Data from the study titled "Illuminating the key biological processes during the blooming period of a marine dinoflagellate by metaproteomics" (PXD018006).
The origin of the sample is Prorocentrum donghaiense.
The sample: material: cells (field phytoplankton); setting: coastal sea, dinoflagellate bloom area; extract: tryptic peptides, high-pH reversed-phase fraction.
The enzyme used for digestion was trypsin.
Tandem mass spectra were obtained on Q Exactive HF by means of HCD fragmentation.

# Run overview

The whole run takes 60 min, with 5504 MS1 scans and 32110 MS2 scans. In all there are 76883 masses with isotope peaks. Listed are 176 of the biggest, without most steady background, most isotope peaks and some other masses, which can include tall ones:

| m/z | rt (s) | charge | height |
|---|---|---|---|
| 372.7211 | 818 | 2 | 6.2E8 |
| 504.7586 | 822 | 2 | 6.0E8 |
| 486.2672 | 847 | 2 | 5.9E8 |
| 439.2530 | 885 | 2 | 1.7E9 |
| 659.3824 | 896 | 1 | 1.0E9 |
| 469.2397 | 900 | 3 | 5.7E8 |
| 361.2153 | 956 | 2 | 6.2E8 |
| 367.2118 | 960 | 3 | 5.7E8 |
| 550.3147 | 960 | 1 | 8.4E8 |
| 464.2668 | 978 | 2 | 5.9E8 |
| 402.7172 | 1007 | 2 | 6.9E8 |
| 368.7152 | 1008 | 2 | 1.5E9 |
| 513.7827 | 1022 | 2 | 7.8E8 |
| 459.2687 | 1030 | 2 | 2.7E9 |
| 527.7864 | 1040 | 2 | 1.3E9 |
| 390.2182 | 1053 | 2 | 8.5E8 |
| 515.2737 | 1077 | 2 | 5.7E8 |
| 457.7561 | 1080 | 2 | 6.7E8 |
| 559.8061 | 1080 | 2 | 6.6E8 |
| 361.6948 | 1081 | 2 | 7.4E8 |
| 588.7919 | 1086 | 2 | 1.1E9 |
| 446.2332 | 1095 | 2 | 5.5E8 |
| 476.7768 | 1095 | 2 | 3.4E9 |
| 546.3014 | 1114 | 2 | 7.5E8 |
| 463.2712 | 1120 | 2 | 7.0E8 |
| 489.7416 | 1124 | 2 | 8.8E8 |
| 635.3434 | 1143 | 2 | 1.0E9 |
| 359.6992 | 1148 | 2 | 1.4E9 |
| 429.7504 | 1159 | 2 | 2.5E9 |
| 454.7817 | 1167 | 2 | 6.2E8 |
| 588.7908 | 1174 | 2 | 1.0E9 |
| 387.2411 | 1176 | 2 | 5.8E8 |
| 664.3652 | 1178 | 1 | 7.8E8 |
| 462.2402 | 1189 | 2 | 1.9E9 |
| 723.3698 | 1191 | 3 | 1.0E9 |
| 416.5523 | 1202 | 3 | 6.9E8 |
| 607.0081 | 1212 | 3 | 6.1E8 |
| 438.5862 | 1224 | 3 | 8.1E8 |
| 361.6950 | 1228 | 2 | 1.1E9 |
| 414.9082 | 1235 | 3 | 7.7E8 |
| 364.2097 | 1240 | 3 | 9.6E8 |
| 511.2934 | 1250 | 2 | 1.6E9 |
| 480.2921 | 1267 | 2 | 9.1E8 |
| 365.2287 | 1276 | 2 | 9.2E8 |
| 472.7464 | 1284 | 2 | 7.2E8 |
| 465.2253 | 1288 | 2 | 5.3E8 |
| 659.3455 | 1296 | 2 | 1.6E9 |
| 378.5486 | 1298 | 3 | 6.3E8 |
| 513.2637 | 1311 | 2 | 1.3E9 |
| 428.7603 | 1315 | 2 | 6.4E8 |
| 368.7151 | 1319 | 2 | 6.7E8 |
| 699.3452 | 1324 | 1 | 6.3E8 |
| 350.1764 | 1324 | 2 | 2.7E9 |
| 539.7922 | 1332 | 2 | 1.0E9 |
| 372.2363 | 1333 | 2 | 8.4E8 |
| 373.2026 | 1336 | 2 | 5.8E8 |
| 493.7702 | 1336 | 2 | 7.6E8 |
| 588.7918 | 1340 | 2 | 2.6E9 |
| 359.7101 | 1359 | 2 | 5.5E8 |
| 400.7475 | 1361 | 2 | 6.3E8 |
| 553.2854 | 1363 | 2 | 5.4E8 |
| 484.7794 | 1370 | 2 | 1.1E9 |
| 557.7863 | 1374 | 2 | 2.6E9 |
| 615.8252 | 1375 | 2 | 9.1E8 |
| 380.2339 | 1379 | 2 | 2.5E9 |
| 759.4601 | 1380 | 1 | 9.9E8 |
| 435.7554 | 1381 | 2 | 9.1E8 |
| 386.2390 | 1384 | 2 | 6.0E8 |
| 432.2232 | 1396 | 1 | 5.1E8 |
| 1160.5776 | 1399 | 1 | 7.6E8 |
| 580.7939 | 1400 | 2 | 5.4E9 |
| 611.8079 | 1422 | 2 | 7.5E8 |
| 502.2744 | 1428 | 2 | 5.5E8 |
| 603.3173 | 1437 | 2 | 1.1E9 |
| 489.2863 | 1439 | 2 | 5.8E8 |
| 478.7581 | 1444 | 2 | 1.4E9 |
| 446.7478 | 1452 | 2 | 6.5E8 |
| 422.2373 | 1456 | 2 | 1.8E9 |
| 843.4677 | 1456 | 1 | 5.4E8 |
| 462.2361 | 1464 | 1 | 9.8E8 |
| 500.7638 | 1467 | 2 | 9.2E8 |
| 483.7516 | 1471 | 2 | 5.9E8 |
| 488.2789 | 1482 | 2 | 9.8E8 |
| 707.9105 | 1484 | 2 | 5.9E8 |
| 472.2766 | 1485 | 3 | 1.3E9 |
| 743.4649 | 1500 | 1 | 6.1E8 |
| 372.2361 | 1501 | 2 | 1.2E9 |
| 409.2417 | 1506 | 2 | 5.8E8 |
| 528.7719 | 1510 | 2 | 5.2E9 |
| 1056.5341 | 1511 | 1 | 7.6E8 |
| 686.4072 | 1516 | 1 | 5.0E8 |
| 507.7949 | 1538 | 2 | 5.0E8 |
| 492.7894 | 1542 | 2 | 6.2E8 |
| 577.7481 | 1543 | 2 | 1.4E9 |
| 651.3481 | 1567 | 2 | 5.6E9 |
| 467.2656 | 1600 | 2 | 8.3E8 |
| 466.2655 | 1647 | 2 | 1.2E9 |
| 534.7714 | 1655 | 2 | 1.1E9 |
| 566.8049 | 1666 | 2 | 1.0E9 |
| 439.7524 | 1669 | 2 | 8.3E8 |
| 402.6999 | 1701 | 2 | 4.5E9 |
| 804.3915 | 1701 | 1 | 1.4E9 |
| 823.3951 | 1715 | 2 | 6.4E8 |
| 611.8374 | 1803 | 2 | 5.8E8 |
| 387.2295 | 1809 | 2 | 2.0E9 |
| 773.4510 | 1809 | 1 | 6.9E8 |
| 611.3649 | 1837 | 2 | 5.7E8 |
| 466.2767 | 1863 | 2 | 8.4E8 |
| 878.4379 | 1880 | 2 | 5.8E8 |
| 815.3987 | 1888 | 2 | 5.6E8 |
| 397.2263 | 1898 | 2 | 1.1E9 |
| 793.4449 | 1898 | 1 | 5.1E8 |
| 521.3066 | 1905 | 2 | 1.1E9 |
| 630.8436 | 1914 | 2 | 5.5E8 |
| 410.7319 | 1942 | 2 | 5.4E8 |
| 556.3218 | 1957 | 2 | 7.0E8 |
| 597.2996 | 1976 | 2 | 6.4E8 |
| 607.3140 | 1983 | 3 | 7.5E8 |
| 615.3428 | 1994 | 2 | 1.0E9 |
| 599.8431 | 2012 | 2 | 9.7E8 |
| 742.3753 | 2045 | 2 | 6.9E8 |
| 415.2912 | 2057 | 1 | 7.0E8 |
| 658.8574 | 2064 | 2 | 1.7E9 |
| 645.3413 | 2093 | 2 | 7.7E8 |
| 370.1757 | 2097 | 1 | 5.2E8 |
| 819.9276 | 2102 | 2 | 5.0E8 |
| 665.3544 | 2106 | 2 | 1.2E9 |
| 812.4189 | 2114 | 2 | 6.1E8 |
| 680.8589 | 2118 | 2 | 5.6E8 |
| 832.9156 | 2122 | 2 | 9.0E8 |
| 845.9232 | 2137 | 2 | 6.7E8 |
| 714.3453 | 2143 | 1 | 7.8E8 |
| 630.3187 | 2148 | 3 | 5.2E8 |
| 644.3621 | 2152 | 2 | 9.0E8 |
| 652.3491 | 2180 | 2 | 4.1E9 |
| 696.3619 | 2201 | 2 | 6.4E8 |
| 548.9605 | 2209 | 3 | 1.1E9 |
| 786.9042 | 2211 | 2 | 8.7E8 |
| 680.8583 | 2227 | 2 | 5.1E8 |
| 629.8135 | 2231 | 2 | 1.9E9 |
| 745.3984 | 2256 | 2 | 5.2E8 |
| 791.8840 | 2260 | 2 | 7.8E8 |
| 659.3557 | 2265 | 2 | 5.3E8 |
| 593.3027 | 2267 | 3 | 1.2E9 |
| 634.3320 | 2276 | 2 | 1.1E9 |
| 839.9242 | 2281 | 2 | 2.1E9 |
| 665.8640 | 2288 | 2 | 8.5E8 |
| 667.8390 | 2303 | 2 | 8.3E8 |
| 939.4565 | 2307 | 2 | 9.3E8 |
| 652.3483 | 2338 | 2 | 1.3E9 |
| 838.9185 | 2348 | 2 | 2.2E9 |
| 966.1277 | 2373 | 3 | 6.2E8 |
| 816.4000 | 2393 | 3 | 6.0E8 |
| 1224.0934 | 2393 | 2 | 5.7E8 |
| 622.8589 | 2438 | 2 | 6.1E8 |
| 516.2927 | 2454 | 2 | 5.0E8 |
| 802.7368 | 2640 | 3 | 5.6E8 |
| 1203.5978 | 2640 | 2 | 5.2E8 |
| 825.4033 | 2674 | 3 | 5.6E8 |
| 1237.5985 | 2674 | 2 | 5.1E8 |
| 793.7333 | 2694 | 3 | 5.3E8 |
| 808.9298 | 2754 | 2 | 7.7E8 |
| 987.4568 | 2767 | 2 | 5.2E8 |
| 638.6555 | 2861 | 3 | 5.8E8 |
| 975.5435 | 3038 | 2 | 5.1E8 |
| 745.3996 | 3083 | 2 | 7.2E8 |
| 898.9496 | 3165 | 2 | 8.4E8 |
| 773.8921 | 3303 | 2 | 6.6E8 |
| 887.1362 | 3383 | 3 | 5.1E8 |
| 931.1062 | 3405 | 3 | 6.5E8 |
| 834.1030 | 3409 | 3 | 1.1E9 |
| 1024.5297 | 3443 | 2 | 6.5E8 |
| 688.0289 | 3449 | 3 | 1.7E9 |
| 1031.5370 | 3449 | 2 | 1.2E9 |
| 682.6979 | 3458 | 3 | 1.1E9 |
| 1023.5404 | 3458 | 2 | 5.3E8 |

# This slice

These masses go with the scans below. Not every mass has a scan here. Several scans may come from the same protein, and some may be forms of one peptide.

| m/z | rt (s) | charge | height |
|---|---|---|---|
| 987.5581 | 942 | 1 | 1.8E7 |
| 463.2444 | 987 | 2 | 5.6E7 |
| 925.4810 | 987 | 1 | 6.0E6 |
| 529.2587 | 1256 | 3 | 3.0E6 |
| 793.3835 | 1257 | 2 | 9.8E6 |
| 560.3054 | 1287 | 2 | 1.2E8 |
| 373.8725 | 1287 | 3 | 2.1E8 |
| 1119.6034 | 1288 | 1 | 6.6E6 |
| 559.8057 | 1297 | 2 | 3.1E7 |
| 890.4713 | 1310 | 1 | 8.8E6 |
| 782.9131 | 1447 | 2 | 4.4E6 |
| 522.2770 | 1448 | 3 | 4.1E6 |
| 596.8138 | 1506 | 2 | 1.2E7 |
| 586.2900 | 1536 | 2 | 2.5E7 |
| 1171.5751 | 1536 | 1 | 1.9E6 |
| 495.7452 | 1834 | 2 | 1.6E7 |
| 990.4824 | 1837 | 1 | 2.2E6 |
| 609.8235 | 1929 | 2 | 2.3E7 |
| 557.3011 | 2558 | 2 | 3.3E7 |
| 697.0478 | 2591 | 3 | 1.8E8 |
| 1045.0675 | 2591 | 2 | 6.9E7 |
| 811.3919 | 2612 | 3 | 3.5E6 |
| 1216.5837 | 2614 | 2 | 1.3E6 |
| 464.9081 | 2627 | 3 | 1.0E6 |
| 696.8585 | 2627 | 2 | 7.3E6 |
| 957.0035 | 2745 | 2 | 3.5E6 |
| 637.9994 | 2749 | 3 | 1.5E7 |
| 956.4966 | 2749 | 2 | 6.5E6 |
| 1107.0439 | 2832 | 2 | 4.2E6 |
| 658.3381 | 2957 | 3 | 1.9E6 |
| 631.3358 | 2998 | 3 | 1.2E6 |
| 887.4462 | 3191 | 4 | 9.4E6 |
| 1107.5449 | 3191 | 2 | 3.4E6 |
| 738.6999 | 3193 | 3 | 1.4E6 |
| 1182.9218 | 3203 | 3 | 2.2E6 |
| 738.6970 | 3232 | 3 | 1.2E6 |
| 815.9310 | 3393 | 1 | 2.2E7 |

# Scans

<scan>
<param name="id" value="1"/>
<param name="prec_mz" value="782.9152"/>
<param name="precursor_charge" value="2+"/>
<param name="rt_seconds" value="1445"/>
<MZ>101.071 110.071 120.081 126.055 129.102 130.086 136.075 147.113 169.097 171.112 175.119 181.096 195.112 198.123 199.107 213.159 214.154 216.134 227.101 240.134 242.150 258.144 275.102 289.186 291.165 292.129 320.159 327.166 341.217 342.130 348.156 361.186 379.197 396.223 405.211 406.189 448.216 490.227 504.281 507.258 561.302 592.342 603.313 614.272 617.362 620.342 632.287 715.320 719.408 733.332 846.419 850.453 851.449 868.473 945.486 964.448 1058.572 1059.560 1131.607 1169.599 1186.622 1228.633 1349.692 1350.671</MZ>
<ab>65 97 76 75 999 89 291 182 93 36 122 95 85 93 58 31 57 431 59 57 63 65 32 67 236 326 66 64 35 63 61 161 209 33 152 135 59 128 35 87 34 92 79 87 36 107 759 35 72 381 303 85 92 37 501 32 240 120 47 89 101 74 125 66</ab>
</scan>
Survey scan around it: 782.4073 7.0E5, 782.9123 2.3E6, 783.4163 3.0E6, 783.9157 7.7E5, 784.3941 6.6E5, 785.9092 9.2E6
Best match: SKYQIVITPEDGSK (confidence 99%)
Source protein: a variant or close relative of Isopropylmalate dehydrogenase-like domain-containing protein (PCOR1329_LOCUS38274, A0ABN9TE90, Prorocentrum cordatum)
Fragment matches: imm. Q at 101.071, y1-H2O at 129.102, y1-NH3 at 130.086, imm. Y at 136.075, y1 at 147.113, b2-H2O at 198.123, b2-NH3 at 199.107, int IV at 213.159, int QI-CO at 214.154, b2 at 216.134, int PE at 227.101, int QI at 242.150, y3 at 291.165, int YQ at 292.129, int QIV at 341.217, int PED at 342.130, b3-H2O at 361.186, b3 at 379.197, int YQI at 405.211, y4 at 406.189, b4-NH3 at 490.227, int YQIV at 504.281, b4 at 507.258, a5 at 592.342, b5-NH3 at 603.313, y6-H2O at 614.272, b5 at 620.342, y6 at 632.287, y7-H2O at 715.320, b6 at 719.408, y7 at 733.332, y8 at 846.419, y9 at 945.486, y10 at 1058.572, y11-NH3 at 1169.599, y11 at 1186.622, y12 at 1349.692

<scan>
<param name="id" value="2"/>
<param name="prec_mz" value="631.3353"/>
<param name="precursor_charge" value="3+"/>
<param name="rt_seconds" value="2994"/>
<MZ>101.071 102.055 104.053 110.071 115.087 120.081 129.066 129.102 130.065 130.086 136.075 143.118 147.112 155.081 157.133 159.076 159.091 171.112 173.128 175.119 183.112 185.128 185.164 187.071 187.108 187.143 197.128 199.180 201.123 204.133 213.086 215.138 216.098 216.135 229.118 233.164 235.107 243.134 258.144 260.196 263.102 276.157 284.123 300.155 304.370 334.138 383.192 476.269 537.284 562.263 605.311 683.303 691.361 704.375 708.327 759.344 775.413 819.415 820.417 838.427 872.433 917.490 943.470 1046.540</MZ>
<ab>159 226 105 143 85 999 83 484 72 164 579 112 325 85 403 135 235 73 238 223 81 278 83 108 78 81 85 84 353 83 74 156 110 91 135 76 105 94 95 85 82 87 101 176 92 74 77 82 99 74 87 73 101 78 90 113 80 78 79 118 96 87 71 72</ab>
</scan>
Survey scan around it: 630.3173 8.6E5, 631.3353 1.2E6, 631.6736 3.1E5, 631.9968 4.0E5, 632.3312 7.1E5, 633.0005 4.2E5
Best match: no peptide assigned

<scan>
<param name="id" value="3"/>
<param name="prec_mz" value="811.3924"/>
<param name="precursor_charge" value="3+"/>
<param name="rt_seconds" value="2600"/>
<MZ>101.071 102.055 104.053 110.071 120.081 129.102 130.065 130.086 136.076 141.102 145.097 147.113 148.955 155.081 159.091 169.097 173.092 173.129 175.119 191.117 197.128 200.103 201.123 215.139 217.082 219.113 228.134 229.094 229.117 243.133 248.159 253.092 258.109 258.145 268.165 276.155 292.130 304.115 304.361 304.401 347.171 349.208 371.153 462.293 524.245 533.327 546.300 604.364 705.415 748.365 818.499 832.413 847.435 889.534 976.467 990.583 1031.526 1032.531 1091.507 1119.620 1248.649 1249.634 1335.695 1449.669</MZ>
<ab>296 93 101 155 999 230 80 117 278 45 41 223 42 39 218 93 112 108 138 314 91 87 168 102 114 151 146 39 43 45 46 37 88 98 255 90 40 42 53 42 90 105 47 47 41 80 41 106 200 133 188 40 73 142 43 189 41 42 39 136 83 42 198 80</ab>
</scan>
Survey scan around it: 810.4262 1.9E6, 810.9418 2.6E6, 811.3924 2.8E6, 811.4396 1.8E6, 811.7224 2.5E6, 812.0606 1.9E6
Best match: FAQEVSAHLGGPFDEVNNMIEK (confidence 90%)
Source protein: Uncharacterized protein (PCOR1329_LOCUS15023, A0ABN9QXG9, Prorocentrum cordatum)
Fragment matches: imm. Q at 101.071, imm. E at 102.055, imm. M at 104.053, imm. H at 110.071, imm. F at 120.081, y1-H2O at 129.102, y1-NH3 at 130.086, y1 at 147.113, a2 at 191.117, b2 at 219.113, int LGG at 228.134, y2-H2O at 258.145, y2 at 276.155, b3 at 347.171, y6 at 748.365, y7 at 847.435, y8 at 976.467, y9 at 1091.507, y13 at 1449.669

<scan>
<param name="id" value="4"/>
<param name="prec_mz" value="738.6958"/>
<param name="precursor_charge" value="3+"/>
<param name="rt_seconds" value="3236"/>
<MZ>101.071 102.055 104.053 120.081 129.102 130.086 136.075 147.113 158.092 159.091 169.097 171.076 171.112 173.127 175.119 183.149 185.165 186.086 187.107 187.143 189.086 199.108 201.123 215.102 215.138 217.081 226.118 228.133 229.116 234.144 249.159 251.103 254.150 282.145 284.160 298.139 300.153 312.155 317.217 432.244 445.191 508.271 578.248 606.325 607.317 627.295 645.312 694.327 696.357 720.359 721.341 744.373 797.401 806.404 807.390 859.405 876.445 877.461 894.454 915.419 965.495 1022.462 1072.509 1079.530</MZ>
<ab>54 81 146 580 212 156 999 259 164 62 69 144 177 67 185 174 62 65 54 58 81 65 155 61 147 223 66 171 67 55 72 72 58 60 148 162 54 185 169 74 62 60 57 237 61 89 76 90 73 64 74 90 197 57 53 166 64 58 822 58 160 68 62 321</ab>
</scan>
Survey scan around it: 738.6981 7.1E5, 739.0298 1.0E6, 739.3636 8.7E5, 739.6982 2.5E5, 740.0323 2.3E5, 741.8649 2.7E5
Best match: N(+0.98)TIDSLVDYINAPTTYDGLK (confidence 98%)
Source protein: Cytochrome c domain-containing protein (PCOR1329_LOCUS33126, A0ABN9SW50, Prorocentrum cordatum)
Fragment matches: y1-H2O at 129.102, y1-NH3 at 130.086, imm. Y at 136.075, y1 at 147.113, int NA-CO at 158.092, int AP at 169.097, int GL at 171.112, int SL-CO at 173.127, int NA at 186.086, int VD-CO at 187.107, int TI-CO at 187.143, a2 at 189.086, int PT at 199.108, int SL at 201.123, int VD at 215.102, int TI at 215.138, b2 at 217.081, int IN at 228.133, int ID at 229.116, int PTT-H2O at 282.145, int PTT at 300.153, b3-H2O at 312.155, y3 at 317.217, y4 at 432.244, b4 at 445.191, int PTTYD at 578.248, b6-H2O at 627.295, b6 at 645.312, y6 at 696.357, b7 at 744.373, y7 at 797.401, b8 at 859.405, y8-H2O at 876.445, y8 at 894.454, y9 at 965.495, b9 at 1022.462, y10 at 1079.530

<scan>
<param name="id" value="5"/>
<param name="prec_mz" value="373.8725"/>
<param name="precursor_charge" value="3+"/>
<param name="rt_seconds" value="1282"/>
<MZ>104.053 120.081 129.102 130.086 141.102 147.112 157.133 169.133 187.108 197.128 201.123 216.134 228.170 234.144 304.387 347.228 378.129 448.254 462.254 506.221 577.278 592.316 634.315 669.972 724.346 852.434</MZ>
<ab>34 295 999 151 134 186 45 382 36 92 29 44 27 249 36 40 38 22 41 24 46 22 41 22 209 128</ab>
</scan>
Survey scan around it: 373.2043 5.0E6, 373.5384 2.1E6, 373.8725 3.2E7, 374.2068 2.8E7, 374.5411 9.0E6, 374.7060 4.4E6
Best match: APVKFDDISK (confidence 99%)
Source protein: Uncharacterized protein (PCOR1329_LOCUS66673, A0ABN9WET5, Prorocentrum cordatum)
Fragment matches: imm. F at 120.081, y1-H2O at 129.102, y1-NH3 at 130.086, a2 at 141.102, y1 at 147.112, int PV-CO at 169.133, int PV at 197.128, int IS at 201.123, y2-H2O at 216.134, int VK at 228.170, y2 at 234.144, y3 at 347.228, int FDD at 378.129, y4 at 462.254, int KFDD at 506.221, y5 at 577.278, y6 at 724.346, y7 at 852.434

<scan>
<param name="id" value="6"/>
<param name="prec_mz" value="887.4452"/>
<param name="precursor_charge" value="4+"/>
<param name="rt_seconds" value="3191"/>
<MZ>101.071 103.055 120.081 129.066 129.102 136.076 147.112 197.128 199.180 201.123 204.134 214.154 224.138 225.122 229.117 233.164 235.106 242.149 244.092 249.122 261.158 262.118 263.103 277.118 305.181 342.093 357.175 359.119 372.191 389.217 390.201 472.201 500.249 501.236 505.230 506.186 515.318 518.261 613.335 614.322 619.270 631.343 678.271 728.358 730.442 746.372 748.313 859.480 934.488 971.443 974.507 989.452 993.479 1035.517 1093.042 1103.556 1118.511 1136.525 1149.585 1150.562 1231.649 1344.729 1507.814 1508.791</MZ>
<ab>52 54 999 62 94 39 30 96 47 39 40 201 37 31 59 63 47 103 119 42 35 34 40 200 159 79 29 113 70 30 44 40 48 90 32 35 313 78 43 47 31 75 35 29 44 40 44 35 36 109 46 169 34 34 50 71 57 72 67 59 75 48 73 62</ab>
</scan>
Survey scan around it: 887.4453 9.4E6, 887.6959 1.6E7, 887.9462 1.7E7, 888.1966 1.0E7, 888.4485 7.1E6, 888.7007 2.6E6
Best match: none found

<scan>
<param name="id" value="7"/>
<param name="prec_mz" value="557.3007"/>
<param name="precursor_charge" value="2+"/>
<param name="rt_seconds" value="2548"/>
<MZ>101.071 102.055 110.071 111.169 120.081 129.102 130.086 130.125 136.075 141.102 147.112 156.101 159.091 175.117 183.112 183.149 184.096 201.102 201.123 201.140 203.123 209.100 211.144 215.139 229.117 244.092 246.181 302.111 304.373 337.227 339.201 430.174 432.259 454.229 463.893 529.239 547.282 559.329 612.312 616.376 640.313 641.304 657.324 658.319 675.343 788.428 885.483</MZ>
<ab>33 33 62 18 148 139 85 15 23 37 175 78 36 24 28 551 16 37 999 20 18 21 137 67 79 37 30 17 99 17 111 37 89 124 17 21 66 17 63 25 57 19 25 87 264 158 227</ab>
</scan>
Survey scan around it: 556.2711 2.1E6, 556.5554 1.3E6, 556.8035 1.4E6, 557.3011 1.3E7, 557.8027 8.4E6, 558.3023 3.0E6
Best match: DIPIQDWVK (confidence 99%)
Source protein: Isopropylmalate dehydrogenase-like domain-containing protein (PCOR1329_LOCUS38274, A0ABN9TE90, Prorocentrum cordatum)
Fragment matches: imm. Q at 101.071, y1-H2O at 129.102, y1-NH3 at 130.086, y1 at 147.112, imm. W at 159.091, int IP-CO at 183.149, a2 at 201.123, int IP at 211.144, b2 at 229.117, int QD at 244.092, y2 at 246.181, int DW at 302.111, int PIQ at 339.201, int QDW at 430.174, y3 at 432.259, int PIQD at 454.229, int QDWV at 529.239, y4 at 547.282, y5-NH3 at 658.319, y5 at 675.343, y6 at 788.428, y7 at 885.483

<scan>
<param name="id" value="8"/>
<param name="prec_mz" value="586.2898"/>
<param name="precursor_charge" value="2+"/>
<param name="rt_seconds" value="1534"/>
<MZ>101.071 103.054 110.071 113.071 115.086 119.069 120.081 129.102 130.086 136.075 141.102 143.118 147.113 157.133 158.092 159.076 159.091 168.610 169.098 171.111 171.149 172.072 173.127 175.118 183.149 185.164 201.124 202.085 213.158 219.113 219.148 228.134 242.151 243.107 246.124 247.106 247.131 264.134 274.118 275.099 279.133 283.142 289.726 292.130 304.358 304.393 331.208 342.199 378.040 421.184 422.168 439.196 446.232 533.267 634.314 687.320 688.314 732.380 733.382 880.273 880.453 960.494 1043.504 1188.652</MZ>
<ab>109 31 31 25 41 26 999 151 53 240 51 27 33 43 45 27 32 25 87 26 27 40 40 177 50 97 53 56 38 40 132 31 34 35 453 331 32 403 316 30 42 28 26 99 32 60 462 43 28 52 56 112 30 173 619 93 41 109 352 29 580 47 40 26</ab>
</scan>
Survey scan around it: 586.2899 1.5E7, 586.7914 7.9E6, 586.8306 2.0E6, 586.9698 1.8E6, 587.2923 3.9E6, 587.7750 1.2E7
Best match: QYFVTSDVGR (confidence 99%)
Source protein: FAD-binding domain-containing protein (PCOR1329_LOCUS85763, A0ABN9YGY2, Prorocentrum cordatum)
Fragment matches: a1 at 101.071, imm. F at 120.081, imm. Y at 136.075, y1-NH3 at 158.092, int VT-CO at 173.127, y1 at 175.118, int VT at 201.124, a2 at 264.134, b2-H2O at 274.118, b2-NH3 at 275.099, b2 at 292.130, y3 at 331.208, b3-H2O at 421.184, b3-NH3 at 422.168, b3 at 439.196, y4 at 446.232, y5 at 533.267, y6 at 634.314, y7 at 733.382, y8 at 880.453, y9 at 1043.504

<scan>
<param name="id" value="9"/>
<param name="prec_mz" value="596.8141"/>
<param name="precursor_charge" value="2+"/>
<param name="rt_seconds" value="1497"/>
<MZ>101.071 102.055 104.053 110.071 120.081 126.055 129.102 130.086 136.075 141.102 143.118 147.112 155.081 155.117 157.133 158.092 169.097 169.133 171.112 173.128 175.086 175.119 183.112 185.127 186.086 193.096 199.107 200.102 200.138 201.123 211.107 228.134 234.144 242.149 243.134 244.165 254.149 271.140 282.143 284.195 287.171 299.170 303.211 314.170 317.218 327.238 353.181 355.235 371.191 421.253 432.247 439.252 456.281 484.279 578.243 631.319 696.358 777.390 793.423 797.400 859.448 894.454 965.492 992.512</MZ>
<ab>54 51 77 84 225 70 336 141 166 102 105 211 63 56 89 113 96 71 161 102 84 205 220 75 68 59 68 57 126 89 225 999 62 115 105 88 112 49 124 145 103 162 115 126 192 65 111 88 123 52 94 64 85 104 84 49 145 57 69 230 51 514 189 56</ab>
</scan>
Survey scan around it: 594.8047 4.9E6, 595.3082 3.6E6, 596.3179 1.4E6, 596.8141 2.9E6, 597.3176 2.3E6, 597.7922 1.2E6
Compared with scan 4, the neutral mass is about 1021.45 Da lighter. Shared peaks include that scan's y1, y3, y4, y6, y7, y8 and y9.
Best match: INAPTTYDGLK (confidence 99%)
Source protein: Cytochrome c domain-containing protein (PCOR1329_LOCUS33126, A0ABN9SW50, Prorocentrum cordatum)
Fragment matches: y1-H2O at 129.102, y1-NH3 at 130.086, imm. Y at 136.075, int AP-CO at 141.102, int GL-CO at 143.118, y1 at 147.112, int NA-CO at 158.092, int AP at 169.097, int GL at 171.112, int NA at 186.086, int PT at 199.107, a2 at 200.138, b2-NH3 at 211.107, b2 at 228.134, b3-NH3 at 282.143, b3 at 299.170, y3 at 317.218, int APTT at 371.191, y4 at 432.247, int PTTYD at 578.243, y6 at 696.358, y7 at 797.400, y8 at 894.454, y9 at 965.492

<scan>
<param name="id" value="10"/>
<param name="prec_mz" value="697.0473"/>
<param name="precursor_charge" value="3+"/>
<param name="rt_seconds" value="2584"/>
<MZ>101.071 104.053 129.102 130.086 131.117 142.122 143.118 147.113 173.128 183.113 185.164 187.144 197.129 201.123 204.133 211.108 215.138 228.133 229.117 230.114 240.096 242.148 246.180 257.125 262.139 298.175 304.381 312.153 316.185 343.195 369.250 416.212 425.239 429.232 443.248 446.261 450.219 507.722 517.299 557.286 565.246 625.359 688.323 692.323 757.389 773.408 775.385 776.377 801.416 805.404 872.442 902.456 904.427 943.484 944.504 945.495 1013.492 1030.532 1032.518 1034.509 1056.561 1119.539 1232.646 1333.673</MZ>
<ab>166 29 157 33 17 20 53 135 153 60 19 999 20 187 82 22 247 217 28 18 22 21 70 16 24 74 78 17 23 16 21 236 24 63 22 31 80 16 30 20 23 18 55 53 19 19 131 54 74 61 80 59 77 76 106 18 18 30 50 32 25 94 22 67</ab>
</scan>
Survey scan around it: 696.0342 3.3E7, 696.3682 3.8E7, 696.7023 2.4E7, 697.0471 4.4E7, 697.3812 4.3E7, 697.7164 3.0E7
Best match: TLTVIDITLSKEPLDTSDK (confidence 99%)
Source protein: DNA/RNA-binding protein Alba-like domain-containing protein (PCOR1329_LOCUS47666, A0ABN9UDQ0, Prorocentrum cordatum)
Fragment matches: y1-H2O at 129.102, y1-NH3 at 130.086, y1 at 147.113, int TV-CO at 173.128, int TV-H2O at 183.113, a2 at 187.144, b2-H2O at 197.129, int TV at 201.123, b2 at 215.138, int ID at 229.117, y2 at 262.139, b3-H2O at 298.175, b3 at 316.185, int TVID at 429.232, int IDIT at 443.248, y4 at 450.219, y5 at 565.246, b6-H2O at 625.359, y7 at 775.385, y8 at 904.427, y9 at 1032.518, y10 at 1119.539, y11 at 1232.646, y12 at 1333.673

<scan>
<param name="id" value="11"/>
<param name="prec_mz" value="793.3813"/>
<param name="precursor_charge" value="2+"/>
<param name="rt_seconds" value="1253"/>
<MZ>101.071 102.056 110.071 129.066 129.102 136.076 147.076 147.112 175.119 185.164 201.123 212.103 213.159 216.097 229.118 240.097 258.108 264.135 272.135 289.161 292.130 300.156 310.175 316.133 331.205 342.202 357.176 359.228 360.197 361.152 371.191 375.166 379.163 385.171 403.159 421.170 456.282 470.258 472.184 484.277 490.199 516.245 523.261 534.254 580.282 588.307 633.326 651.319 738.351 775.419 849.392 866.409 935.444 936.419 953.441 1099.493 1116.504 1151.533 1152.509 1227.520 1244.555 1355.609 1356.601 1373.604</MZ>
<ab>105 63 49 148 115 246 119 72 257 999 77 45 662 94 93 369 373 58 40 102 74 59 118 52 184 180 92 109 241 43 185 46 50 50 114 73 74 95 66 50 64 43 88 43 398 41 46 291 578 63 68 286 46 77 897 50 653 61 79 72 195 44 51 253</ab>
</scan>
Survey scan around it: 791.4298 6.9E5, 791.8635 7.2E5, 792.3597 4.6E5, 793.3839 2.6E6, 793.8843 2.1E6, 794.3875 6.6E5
Best match: LVEQYSQSAGYANR (confidence 99%)
Source protein: Phosphatase PP2A regulatory subunit A/Splicing factor 3B subunit 1-like HEAT repeat domain-containing protein (PCOR1329_LOCUS76331, A0ABN9XKF4, Prorocentrum cordatum)
Fragment matches: imm. Q at 101.071, imm. E at 102.056, int AG at 129.066, imm. Y at 136.076, y1 at 175.119, a2 at 185.164, int VE-CO at 201.123, b2 at 213.159, int SQ at 216.097, int VE at 229.118, int EQ-H2O at 240.097, int EQ at 258.108, int QY-CO at 264.135, y2-NH3 at 272.135, y2 at 289.161, int QY at 292.130, b3 at 342.202, int VEQ at 357.176, y3 at 360.197, int QYS-H2O at 361.152, int QYS at 379.163, int EQY-H2O at 403.159, int EQY at 421.170, b4 at 470.258, y4 at 523.261, y5 at 580.282, b5 at 633.326, y6 at 651.319, y7 at 738.351, y8 at 866.409, b8 at 935.444, y9-NH3 at 936.419, y9 at 953.441, y10 at 1116.504, y11 at 1244.555, y12 at 1373.604

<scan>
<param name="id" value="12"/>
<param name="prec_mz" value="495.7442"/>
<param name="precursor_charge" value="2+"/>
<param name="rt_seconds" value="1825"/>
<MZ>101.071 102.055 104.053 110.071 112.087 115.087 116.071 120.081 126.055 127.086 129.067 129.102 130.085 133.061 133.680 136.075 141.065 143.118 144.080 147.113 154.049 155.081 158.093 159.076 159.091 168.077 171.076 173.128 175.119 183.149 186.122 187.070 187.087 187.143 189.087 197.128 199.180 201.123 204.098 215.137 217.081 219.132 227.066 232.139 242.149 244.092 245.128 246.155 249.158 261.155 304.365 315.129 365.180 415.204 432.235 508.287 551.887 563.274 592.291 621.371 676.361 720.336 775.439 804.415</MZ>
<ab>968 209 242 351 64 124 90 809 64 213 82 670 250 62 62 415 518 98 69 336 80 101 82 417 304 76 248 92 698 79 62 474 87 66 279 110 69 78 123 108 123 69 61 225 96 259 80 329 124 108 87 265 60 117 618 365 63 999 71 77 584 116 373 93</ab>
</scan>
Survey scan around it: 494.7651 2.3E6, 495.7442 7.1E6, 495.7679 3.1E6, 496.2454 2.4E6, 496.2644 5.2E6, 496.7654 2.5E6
Best match: ADQLMWAR (confidence 99%)
Source protein: glycine--tRNA ligase (PCOR1329_LOCUS76937, A0ABN9XI67, Prorocentrum cordatum)
Fragment matches: imm. Q at 101.071, imm. M at 104.053, imm. R-NH3 at 112.087, y1-NH3 at 158.093, a2 at 159.076, imm. W at 159.091, y1 at 175.119, b2 at 187.070, y2 at 246.155, b3 at 315.129, y3-NH3 at 415.204, y3 at 432.235, y4 at 563.274, y5 at 676.361, y6 at 804.415

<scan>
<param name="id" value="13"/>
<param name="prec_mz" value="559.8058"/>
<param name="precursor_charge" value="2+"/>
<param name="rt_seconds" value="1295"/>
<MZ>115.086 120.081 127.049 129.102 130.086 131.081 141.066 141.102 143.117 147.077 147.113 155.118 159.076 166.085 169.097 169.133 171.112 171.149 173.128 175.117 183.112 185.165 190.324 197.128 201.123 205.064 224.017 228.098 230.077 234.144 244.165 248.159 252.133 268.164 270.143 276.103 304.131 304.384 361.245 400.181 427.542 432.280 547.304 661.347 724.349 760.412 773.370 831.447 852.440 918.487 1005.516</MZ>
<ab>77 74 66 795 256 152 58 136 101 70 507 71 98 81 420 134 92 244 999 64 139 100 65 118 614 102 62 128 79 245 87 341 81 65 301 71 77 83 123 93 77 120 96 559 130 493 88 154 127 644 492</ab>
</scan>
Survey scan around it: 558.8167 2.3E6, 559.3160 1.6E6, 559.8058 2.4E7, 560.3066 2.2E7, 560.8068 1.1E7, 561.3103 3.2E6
Best match: ISSAVNDALTK (confidence 99%)
Source protein: Band 7 domain-containing protein (PCOR1329_LOCUS466, A0ABN9P7D4, Prorocentrum cordatum)
Fragment matches: y1-H2O at 129.102, y1-NH3 at 130.086, int SA-CO at 131.081, int SA-H2O at 141.066, int AV-CO at 143.117, y1 at 147.113, int SA at 159.076, int AV at 171.112, a2 at 173.128, b2-H2O at 183.112, b2 at 201.123, int ND at 230.077, y2 at 248.159, b3-H2O at 270.143, y3 at 361.245, int AVND at 400.181, y4 at 432.280, y5 at 547.304, y6 at 661.347, y7 at 760.412, y8 at 831.447, y9 at 918.487, y10 at 1005.516

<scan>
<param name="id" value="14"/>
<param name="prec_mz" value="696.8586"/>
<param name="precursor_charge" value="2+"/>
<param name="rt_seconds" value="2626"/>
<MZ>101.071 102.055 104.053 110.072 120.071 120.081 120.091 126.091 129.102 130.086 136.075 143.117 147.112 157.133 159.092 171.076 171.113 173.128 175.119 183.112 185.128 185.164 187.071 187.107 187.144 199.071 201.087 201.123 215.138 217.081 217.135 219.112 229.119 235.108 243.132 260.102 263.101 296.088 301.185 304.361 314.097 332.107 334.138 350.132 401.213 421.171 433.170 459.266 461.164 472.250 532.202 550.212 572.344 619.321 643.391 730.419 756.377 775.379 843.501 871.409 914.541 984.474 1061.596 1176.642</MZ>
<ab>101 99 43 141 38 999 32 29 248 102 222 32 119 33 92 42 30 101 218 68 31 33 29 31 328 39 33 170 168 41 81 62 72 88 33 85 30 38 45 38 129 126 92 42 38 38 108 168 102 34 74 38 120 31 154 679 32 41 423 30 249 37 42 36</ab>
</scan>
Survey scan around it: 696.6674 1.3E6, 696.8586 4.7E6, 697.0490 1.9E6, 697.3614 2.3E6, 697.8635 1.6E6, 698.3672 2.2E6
Best match: ESDFAISALGNLR (confidence 99%)
Source protein: Uncharacterized protein (PCOR1329_LOCUS42391, A0ABN9TX52, Prorocentrum cordatum)
Fragment matches: a1 at 102.055, imm. F at 120.081, int LG-CO at 143.117, int AI-CO at 157.133, int LG at 171.113, int IS-CO at 173.128, y1 at 175.119, int IS-H2O at 183.112, int AI at 185.128, b2-H2O at 199.071, int IS at 201.123, b2 at 217.081, int FA at 219.112, int DF-CO at 235.108, int DF at 263.101, b3-H2O at 314.097, b3 at 332.107, int DFA at 334.138, int SDF at 350.132, int SDFA at 421.171, y4 at 459.266, b4-H2O at 461.164, b5-H2O at 532.202, b5 at 550.212, y5 at 572.344, y6 at 643.391, y7 at 730.419, y8 at 843.501, y9 at 914.541, y10 at 1061.596, y11 at 1176.642

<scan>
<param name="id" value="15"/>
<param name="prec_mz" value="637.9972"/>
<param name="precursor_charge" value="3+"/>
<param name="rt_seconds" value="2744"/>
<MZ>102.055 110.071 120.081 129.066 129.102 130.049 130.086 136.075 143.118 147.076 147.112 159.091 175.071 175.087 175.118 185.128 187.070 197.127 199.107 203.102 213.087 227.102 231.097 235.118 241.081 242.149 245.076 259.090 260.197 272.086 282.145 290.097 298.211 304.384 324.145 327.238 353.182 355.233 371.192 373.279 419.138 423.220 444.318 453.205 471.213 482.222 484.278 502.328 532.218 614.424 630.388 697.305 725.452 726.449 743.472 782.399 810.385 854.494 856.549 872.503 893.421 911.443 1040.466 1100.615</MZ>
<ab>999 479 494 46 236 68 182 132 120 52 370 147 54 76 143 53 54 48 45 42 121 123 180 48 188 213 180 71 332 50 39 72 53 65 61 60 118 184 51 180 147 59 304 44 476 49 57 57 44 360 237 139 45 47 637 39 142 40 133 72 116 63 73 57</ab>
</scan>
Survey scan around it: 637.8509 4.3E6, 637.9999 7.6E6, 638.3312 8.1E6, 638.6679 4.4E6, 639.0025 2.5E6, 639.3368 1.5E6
Best match: FWHPELTEEEGIALIK (confidence 99%)
Source protein: Proteasome subunit beta (PCOR1329_LOCUS5335, A0ABN9PRK6, Prorocentrum cordatum)
Fragment matches: imm. E at 102.055, imm. H at 110.071, imm. F at 120.081, y1-H2O at 129.102, y1-NH3 at 130.086, y1 at 147.112, imm. W at 159.091, int IA at 185.128, int EG at 187.070, int TE-CO at 203.102, int TE-H2O at 213.087, b3-H2O++ at 227.102, int TE at 231.097, int HP at 235.118, int EE-H2O at 241.081, int GIA at 242.149, int EE at 259.090, y2 at 260.197, int IAL at 298.211, int WH at 324.145, int GIAL at 355.233, int EGIA at 371.192, y3 at 373.279, y4 at 444.318, b3-H2O at 453.205, b3 at 471.213, y6 at 614.424, b5 at 697.305, y7-H2O at 725.452, y7-NH3 at 726.449, y7 at 743.472, a6 at 782.399, b6 at 810.385, y8-H2O at 854.494, y8 at 872.503, b7-H2O at 893.421, b7 at 911.443, b8 at 1040.466

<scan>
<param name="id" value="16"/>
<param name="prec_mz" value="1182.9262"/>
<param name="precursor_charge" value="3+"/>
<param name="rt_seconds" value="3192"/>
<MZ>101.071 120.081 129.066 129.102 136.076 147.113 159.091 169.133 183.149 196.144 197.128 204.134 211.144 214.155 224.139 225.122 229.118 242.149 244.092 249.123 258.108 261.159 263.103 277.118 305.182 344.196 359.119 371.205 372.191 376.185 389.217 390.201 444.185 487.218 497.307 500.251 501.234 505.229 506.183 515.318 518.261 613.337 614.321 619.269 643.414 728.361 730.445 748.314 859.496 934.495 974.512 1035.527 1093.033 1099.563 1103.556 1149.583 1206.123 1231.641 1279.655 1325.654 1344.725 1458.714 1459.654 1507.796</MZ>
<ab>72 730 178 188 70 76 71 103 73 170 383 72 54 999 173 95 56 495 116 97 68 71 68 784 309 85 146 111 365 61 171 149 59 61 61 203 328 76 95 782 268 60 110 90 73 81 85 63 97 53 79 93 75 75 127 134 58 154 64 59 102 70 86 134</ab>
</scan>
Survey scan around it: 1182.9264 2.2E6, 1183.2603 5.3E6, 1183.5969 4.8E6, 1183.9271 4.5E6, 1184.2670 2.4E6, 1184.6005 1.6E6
Best match: no reliable match

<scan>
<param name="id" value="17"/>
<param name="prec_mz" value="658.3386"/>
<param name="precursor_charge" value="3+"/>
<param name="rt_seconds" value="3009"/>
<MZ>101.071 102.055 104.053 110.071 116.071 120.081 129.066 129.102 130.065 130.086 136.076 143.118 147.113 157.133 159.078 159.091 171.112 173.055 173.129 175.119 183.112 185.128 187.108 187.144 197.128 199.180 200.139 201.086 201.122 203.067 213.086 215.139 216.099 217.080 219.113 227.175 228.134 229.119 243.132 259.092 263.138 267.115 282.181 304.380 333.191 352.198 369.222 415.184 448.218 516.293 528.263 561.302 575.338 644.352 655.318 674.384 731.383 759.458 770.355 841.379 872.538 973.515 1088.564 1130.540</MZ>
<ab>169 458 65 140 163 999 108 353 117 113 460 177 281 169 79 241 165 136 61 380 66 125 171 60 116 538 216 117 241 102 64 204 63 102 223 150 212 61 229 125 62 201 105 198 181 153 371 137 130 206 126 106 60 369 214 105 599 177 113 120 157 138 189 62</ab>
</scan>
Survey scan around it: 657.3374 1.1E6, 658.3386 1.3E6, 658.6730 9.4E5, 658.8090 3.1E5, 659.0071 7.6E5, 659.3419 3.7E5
Best match: TN(+0.98)QSVGLGIEELSGAFPPR (confidence 55%); alternatively TNQ(+0.98)SVGLGIEELSGAFPPR (confidence 15%); alternatively TNQSVGLGIEELSGAFPPR at M+1 (confidence 10%)
Source protein: Cytochrome c domain-containing protein (PCOR1329_LOCUS33126, A0ABN9SW50, Prorocentrum cordatum), if the peptide is right
Fragment matches (best match): imm. Q at 101.071, imm. E at 102.055, imm. F at 120.081, y1 at 175.119, int SGA at 216.099, b2 at 217.080, int GLG at 228.134, y3-NH3 at 352.198, y3 at 369.222, y4 at 516.293, y6 at 644.352, y7 at 731.383, y9 at 973.515

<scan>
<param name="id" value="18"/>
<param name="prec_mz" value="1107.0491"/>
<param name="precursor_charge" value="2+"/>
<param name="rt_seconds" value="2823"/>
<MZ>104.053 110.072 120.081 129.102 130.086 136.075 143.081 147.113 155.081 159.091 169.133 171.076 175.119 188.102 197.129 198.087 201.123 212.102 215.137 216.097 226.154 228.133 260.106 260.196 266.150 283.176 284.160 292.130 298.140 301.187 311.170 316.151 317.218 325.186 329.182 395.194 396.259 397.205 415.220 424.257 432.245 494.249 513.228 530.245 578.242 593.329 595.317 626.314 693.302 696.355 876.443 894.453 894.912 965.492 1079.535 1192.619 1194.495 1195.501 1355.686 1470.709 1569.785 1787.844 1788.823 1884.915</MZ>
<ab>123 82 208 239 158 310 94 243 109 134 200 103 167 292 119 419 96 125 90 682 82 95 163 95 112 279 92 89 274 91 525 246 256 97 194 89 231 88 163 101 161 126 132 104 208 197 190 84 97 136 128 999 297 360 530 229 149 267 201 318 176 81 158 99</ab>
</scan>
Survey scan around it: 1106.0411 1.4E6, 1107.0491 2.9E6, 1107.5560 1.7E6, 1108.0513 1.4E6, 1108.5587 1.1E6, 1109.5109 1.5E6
Against scan 4, this peptide measures about 0.98 Da lighter. The peaks in common include scan 4's y1, y3, y4, y6, y8, y9 and y10. Moved by the same mass: scan 4's b2 to 216.097.
Best match: NTIDSLVDYINAPTTYDGLK (confidence 99%)
Source protein: Cytochrome c domain-containing protein (PCOR1329_LOCUS33126, A0ABN9SW50, Prorocentrum cordatum)
Fragment matches: y1-H2O at 129.102, y1-NH3 at 130.086, imm. Y at 136.075, y1 at 147.113, a2 at 188.102, int TI-H2O at 197.129, b2-H2O at 198.087, int SL at 201.123, int TI at 215.137, b2 at 216.097, int IN at 228.133, y2 at 260.196, int IDS-H2O at 298.140, a3 at 301.187, b3-H2O at 311.170, int IDS at 316.151, y3 at 317.218, b3 at 329.182, y4-NH3 at 415.220, y4 at 432.245, b5-H2O at 513.228, int PTTYD at 578.242, b6-H2O at 626.314, y6 at 696.355, y8-H2O at 876.443, y8 at 894.453, y9 at 965.492, y10 at 1079.535, y11 at 1192.619, y12 at 1355.686, y13 at 1470.709, y14 at 1569.785, y17 at 1884.915

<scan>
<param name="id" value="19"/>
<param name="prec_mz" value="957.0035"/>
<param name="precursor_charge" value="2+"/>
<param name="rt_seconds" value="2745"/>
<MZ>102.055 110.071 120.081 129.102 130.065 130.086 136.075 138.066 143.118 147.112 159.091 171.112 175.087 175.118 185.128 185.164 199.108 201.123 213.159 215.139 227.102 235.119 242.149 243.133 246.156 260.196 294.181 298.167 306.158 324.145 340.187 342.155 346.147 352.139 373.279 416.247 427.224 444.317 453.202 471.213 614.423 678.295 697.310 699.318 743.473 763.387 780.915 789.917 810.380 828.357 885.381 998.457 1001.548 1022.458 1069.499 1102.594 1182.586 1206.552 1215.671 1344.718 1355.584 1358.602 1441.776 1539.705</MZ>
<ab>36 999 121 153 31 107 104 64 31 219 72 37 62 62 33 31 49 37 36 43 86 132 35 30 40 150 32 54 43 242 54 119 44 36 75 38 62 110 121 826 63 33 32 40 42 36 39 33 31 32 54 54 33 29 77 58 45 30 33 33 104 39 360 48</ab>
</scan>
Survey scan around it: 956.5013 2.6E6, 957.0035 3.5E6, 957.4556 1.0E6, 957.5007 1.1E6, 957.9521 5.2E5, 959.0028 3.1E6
Best match: FWHPELTEEEGIALIK at M+1 (confidence 99%)
Source protein: Proteasome subunit beta (PCOR1329_LOCUS5335, A0ABN9PRK6, Prorocentrum cordatum)
Fragment matches: imm. E at 102.055, imm. H at 110.071, imm. F at 120.081, y1-H2O at 129.102, y1-NH3 at 130.086, int GI-CO at 143.118, y1 at 147.112, imm. W at 159.091, int GI at 171.112, int IA at 185.128, int PE-CO at 199.108, int LT at 215.139, int PE at 227.102, int HP at 235.119, int GIA at 242.149, int EL at 243.133, y2 at 260.196, a2 at 306.158, int WH at 324.145, int PEL at 340.187, y3 at 373.279, y4 at 444.317, b3-H2O at 453.202, b3 at 471.213, y6 at 614.423, b11++ at 678.295, b5 at 697.310, int PELTEE at 699.318, y14-H2O++ at 780.915, y14++ at 789.917, y9 at 1001.548, b8-H2O at 1022.458, y10 at 1102.594, y11 at 1215.671, y12 at 1344.718, b11 at 1355.584, y13 at 1441.776, b13 at 1539.705

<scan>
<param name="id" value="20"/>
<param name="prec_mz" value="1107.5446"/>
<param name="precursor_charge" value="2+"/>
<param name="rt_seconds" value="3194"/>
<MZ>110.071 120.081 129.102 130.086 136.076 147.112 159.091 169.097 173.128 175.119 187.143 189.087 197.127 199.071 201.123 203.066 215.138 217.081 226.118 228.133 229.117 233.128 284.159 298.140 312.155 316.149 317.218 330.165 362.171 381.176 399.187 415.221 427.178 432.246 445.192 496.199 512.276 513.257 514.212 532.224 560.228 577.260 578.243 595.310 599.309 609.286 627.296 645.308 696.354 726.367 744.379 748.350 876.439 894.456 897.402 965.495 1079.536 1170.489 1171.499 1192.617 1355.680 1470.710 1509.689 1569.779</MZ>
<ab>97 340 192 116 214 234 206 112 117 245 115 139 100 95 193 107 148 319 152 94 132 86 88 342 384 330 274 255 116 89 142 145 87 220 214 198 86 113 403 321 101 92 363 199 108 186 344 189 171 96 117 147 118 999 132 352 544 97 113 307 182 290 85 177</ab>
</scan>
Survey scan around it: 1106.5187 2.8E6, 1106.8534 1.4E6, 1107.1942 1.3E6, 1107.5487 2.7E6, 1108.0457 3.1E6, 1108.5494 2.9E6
The same neutral mass as scan 4, at another charge. Shared peaks include that scan's b7, y1, y3, y4, y6, y8, y9 and y10.
Best match: N(+0.98)TIDSLVDYINAPTTYDGLK (confidence 99%)
Source protein: Cytochrome c domain-containing protein (PCOR1329_LOCUS33126, A0ABN9SW50, Prorocentrum cordatum)
Fragment matches: y1-H2O at 129.102, y1-NH3 at 130.086, imm. Y at 136.076, y1 at 147.112, int AP at 169.097, int SL-CO at 173.128, int TI-CO at 187.143, a2 at 189.087, int TI-H2O at 197.127, b2-H2O at 199.071, int SL at 201.123, int DS at 203.066, int TI at 215.138, b2 at 217.081, int IN at 228.133, int ID at 229.117, int IDS-H2O at 298.140, b3-H2O at 312.155, int IDS at 316.149, y3 at 317.218, b3 at 330.165, y4-NH3 at 415.221, b4-H2O at 427.178, y4 at 432.246, b4 at 445.192, b5-H2O at 514.212, b5 at 532.224, int PTTYD at 578.243, y5 at 595.310, b6-H2O at 627.296, b6 at 645.308, y6 at 696.354, b7-H2O at 726.367, b7 at 744.379, y8-H2O at 876.439, y8 at 894.456, y9 at 965.495, y10 at 1079.536, y11 at 1192.617, y12 at 1355.680, y13 at 1470.710, y14 at 1569.779

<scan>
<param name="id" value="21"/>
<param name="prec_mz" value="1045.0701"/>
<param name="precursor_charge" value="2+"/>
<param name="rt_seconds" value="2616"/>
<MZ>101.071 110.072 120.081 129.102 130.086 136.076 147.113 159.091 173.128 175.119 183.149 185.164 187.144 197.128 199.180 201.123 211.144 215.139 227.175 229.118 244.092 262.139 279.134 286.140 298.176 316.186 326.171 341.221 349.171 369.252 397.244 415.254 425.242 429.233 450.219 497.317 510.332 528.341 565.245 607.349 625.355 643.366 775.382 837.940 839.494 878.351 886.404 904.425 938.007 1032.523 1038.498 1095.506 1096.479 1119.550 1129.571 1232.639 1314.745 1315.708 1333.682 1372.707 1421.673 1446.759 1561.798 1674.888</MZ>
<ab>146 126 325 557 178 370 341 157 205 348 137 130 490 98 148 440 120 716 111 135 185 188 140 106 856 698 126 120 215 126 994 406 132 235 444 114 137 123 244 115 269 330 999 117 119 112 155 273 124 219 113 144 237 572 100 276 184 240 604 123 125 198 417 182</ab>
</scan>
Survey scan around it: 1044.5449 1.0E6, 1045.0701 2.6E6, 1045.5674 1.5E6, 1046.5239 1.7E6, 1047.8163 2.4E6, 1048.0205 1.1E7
The same neutral mass as scan 10, at another charge. Recurring here: scan 10's y4, y5, y7, y8, y9, y10, y11 and y12.
Best match: TLTVIDITLSKEPLDTSDK (confidence 99%)
Source protein: DNA/RNA-binding protein Alba-like domain-containing protein (PCOR1329_LOCUS47666, A0ABN9UDQ0, Prorocentrum cordatum)
Fragment matches: y1-H2O at 129.102, y1-NH3 at 130.086, y1 at 147.113, int TV-CO at 173.128, int PL-CO at 183.149, a2 at 187.144, b2-H2O at 197.128, int TV at 201.123, int PL at 211.144, b2 at 215.139, int ID at 229.118, y2 at 262.139, b3-H2O at 298.176, b3 at 316.186, int PLD at 326.171, y3 at 349.171, b4-H2O at 397.244, b4 at 415.254, int TVID at 429.233, y4 at 450.219, b5-H2O at 510.332, b5 at 528.341, y5 at 565.245, b6-H2O at 625.355, b6 at 643.366, y7 at 775.382, y15++ at 837.940, b8-H2O at 839.494, y8 at 904.425, y17++ at 938.007, y9 at 1032.523, y10 at 1119.550, y11 at 1232.639, b12 at 1314.745, y12 at 1333.682, y13 at 1446.759, y14 at 1561.798, y15 at 1674.888

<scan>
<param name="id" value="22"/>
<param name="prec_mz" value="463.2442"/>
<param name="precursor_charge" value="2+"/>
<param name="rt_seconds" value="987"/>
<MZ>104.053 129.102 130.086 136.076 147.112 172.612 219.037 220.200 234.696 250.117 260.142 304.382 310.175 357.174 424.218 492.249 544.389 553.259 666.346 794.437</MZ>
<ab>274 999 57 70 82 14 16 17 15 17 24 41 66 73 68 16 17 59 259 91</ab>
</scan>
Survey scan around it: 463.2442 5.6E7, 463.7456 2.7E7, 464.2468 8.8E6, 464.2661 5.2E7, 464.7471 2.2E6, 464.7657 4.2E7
Best match: MKIENYK (confidence 99%)
Source protein: Uncharacterized protein (PCOR1329_LOCUS85233, A0ABN9YHD5, Prorocentrum cordatum)
Fragment matches: imm. M at 104.053, y1-H2O at 129.102, y1-NH3 at 130.086, imm. Y at 136.076, y1 at 147.112, b2 at 260.142, y2 at 310.175, int IEN at 357.174, y3 at 424.218, y4 at 553.259, y5 at 666.346, y6 at 794.437

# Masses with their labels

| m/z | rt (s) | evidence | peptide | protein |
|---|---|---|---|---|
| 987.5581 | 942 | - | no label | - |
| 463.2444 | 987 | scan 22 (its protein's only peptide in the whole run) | MKIENYK | Uncharacterized protein (A0ABN9YHD5) (rests on one peptide) |
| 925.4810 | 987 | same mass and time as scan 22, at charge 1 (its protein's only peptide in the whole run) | MKIENYK | Uncharacterized protein (A0ABN9YHD5) (rests on one peptide) |
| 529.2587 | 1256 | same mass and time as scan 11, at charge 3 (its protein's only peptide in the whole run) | LVEQYSQSAGYANR | Phosphatase PP2A regulatory subunit A/Splicing factor 3B subunit 1-like HEAT repeat domain-containing protein (A0ABN9XKF4) (rests on one peptide) |
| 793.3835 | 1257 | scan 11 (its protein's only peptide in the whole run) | LVEQYSQSAGYANR | Phosphatase PP2A regulatory subunit A/Splicing factor 3B subunit 1-like HEAT repeat domain-containing protein (A0ABN9XKF4) (rests on one peptide) |
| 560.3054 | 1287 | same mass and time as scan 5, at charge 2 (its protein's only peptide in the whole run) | APVKFDDISK | Uncharacterized protein (A0ABN9WET5) (rests on one peptide) |
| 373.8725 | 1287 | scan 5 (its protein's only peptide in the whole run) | APVKFDDISK | Uncharacterized protein (A0ABN9WET5) (rests on one peptide) |
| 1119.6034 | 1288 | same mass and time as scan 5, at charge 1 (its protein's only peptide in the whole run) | APVKFDDISK | Uncharacterized protein (A0ABN9WET5) (rests on one peptide) |
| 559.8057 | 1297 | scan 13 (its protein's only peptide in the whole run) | ISSAVNDALTK | Band 7 domain-containing protein (A0ABN9P7D4) (rests on one peptide) |
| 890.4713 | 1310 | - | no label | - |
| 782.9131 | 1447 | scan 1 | SKYQIVITPEDGSK | a variant or close relative of Isopropylmalate dehydrogenase-like domain-containing protein (A0ABN9TE90) |
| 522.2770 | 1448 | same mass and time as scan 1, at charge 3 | SKYQIVITPEDGSK | a variant or close relative of Isopropylmalate dehydrogenase-like domain-containing protein (A0ABN9TE90) |
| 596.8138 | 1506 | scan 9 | INAPTTYDGLK | Cytochrome c domain-containing protein (A0ABN9SW50) |
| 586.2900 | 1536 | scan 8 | QYFVTSDVGR | FAD-binding domain-containing protein (A0ABN9YGY2) |
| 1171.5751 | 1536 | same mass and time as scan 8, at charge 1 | QYFVTSDVGR | FAD-binding domain-containing protein (A0ABN9YGY2) |
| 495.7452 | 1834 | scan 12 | ADQLMWAR | glycine--tRNA ligase (A0ABN9XI67) |
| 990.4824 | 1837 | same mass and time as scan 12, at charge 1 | ADQLMWAR | glycine--tRNA ligase (A0ABN9XI67) |
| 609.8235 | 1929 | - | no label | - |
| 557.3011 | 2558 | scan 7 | DIPIQDWVK | Isopropylmalate dehydrogenase-like domain-containing protein (A0ABN9TE90) |
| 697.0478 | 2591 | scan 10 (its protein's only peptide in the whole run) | TLTVIDITLSKEPLDTSDK | DNA/RNA-binding protein Alba-like domain-containing protein (A0ABN9UDQ0) (rests on one peptide) |
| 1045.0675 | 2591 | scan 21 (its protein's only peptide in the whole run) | TLTVIDITLSKEPLDTSDK | DNA/RNA-binding protein Alba-like domain-containing protein (A0ABN9UDQ0) (rests on one peptide) |
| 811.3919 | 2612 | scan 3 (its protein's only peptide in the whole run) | FAQEVSAHLGGPFDEVNNMIEK | Uncharacterized protein (A0ABN9QXG9) (rests on one peptide) |
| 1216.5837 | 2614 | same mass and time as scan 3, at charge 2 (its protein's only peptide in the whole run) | FAQEVSAHLGGPFDEVNNMIEK | Uncharacterized protein (A0ABN9QXG9) (rests on one peptide) |
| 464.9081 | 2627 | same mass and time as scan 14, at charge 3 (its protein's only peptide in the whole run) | ESDFAISALGNLR | Uncharacterized protein (A0ABN9TX52) (rests on one peptide) |
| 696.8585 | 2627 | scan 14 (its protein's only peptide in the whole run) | ESDFAISALGNLR | Uncharacterized protein (A0ABN9TX52) (rests on one peptide) |
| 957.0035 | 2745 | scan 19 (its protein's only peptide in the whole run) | FWHPELTEEEGIALIK at M+1 | Proteasome subunit beta (A0ABN9PRK6) (rests on one peptide) |
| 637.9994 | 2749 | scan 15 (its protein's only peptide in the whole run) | FWHPELTEEEGIALIK | Proteasome subunit beta (A0ABN9PRK6) (rests on one peptide) |
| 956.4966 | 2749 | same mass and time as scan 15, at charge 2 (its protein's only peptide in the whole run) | FWHPELTEEEGIALIK | Proteasome subunit beta (A0ABN9PRK6) (rests on one peptide) |
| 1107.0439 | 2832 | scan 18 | NTIDSLVDYINAPTTYDGLK | Cytochrome c domain-containing protein (A0ABN9SW50) |
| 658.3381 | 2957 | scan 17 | TN(+0.98)QSVGLGIEELSGAFPPR (uncertain) | Cytochrome c domain-containing protein (A0ABN9SW50), if the peptide is right |
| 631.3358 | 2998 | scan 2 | no label | - |
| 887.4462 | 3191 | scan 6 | no label | - |
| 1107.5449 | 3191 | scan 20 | N(+0.98)TIDSLVDYINAPTTYDGLK | Cytochrome c domain-containing protein (A0ABN9SW50) |
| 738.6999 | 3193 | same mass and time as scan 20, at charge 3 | N(+0.98)TIDSLVDYINAPTTYDGLK | Cytochrome c domain-containing protein (A0ABN9SW50) |
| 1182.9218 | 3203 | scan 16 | no label | - |
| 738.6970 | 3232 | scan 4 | N(+0.98)TIDSLVDYINAPTTYDGLK | Cytochrome c domain-containing protein (A0ABN9SW50) |
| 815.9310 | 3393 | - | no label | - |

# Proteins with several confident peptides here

- Scans 1 and 7: 2 peptides of Isopropylmalate dehydrogenase-like domain-containing protein (PCOR1329_LOCUS38274, A0ABN9TE90, Prorocentrum cordatum) or of its close relatives.
- Scans 4, 9, 18 and 20: 2 peptides of Cytochrome c domain-containing protein (PCOR1329_LOCUS33126, A0ABN9SW50, Prorocentrum cordatum). These scans cover residues 307-326 of its 377 residues. Scan 17 may belong here too.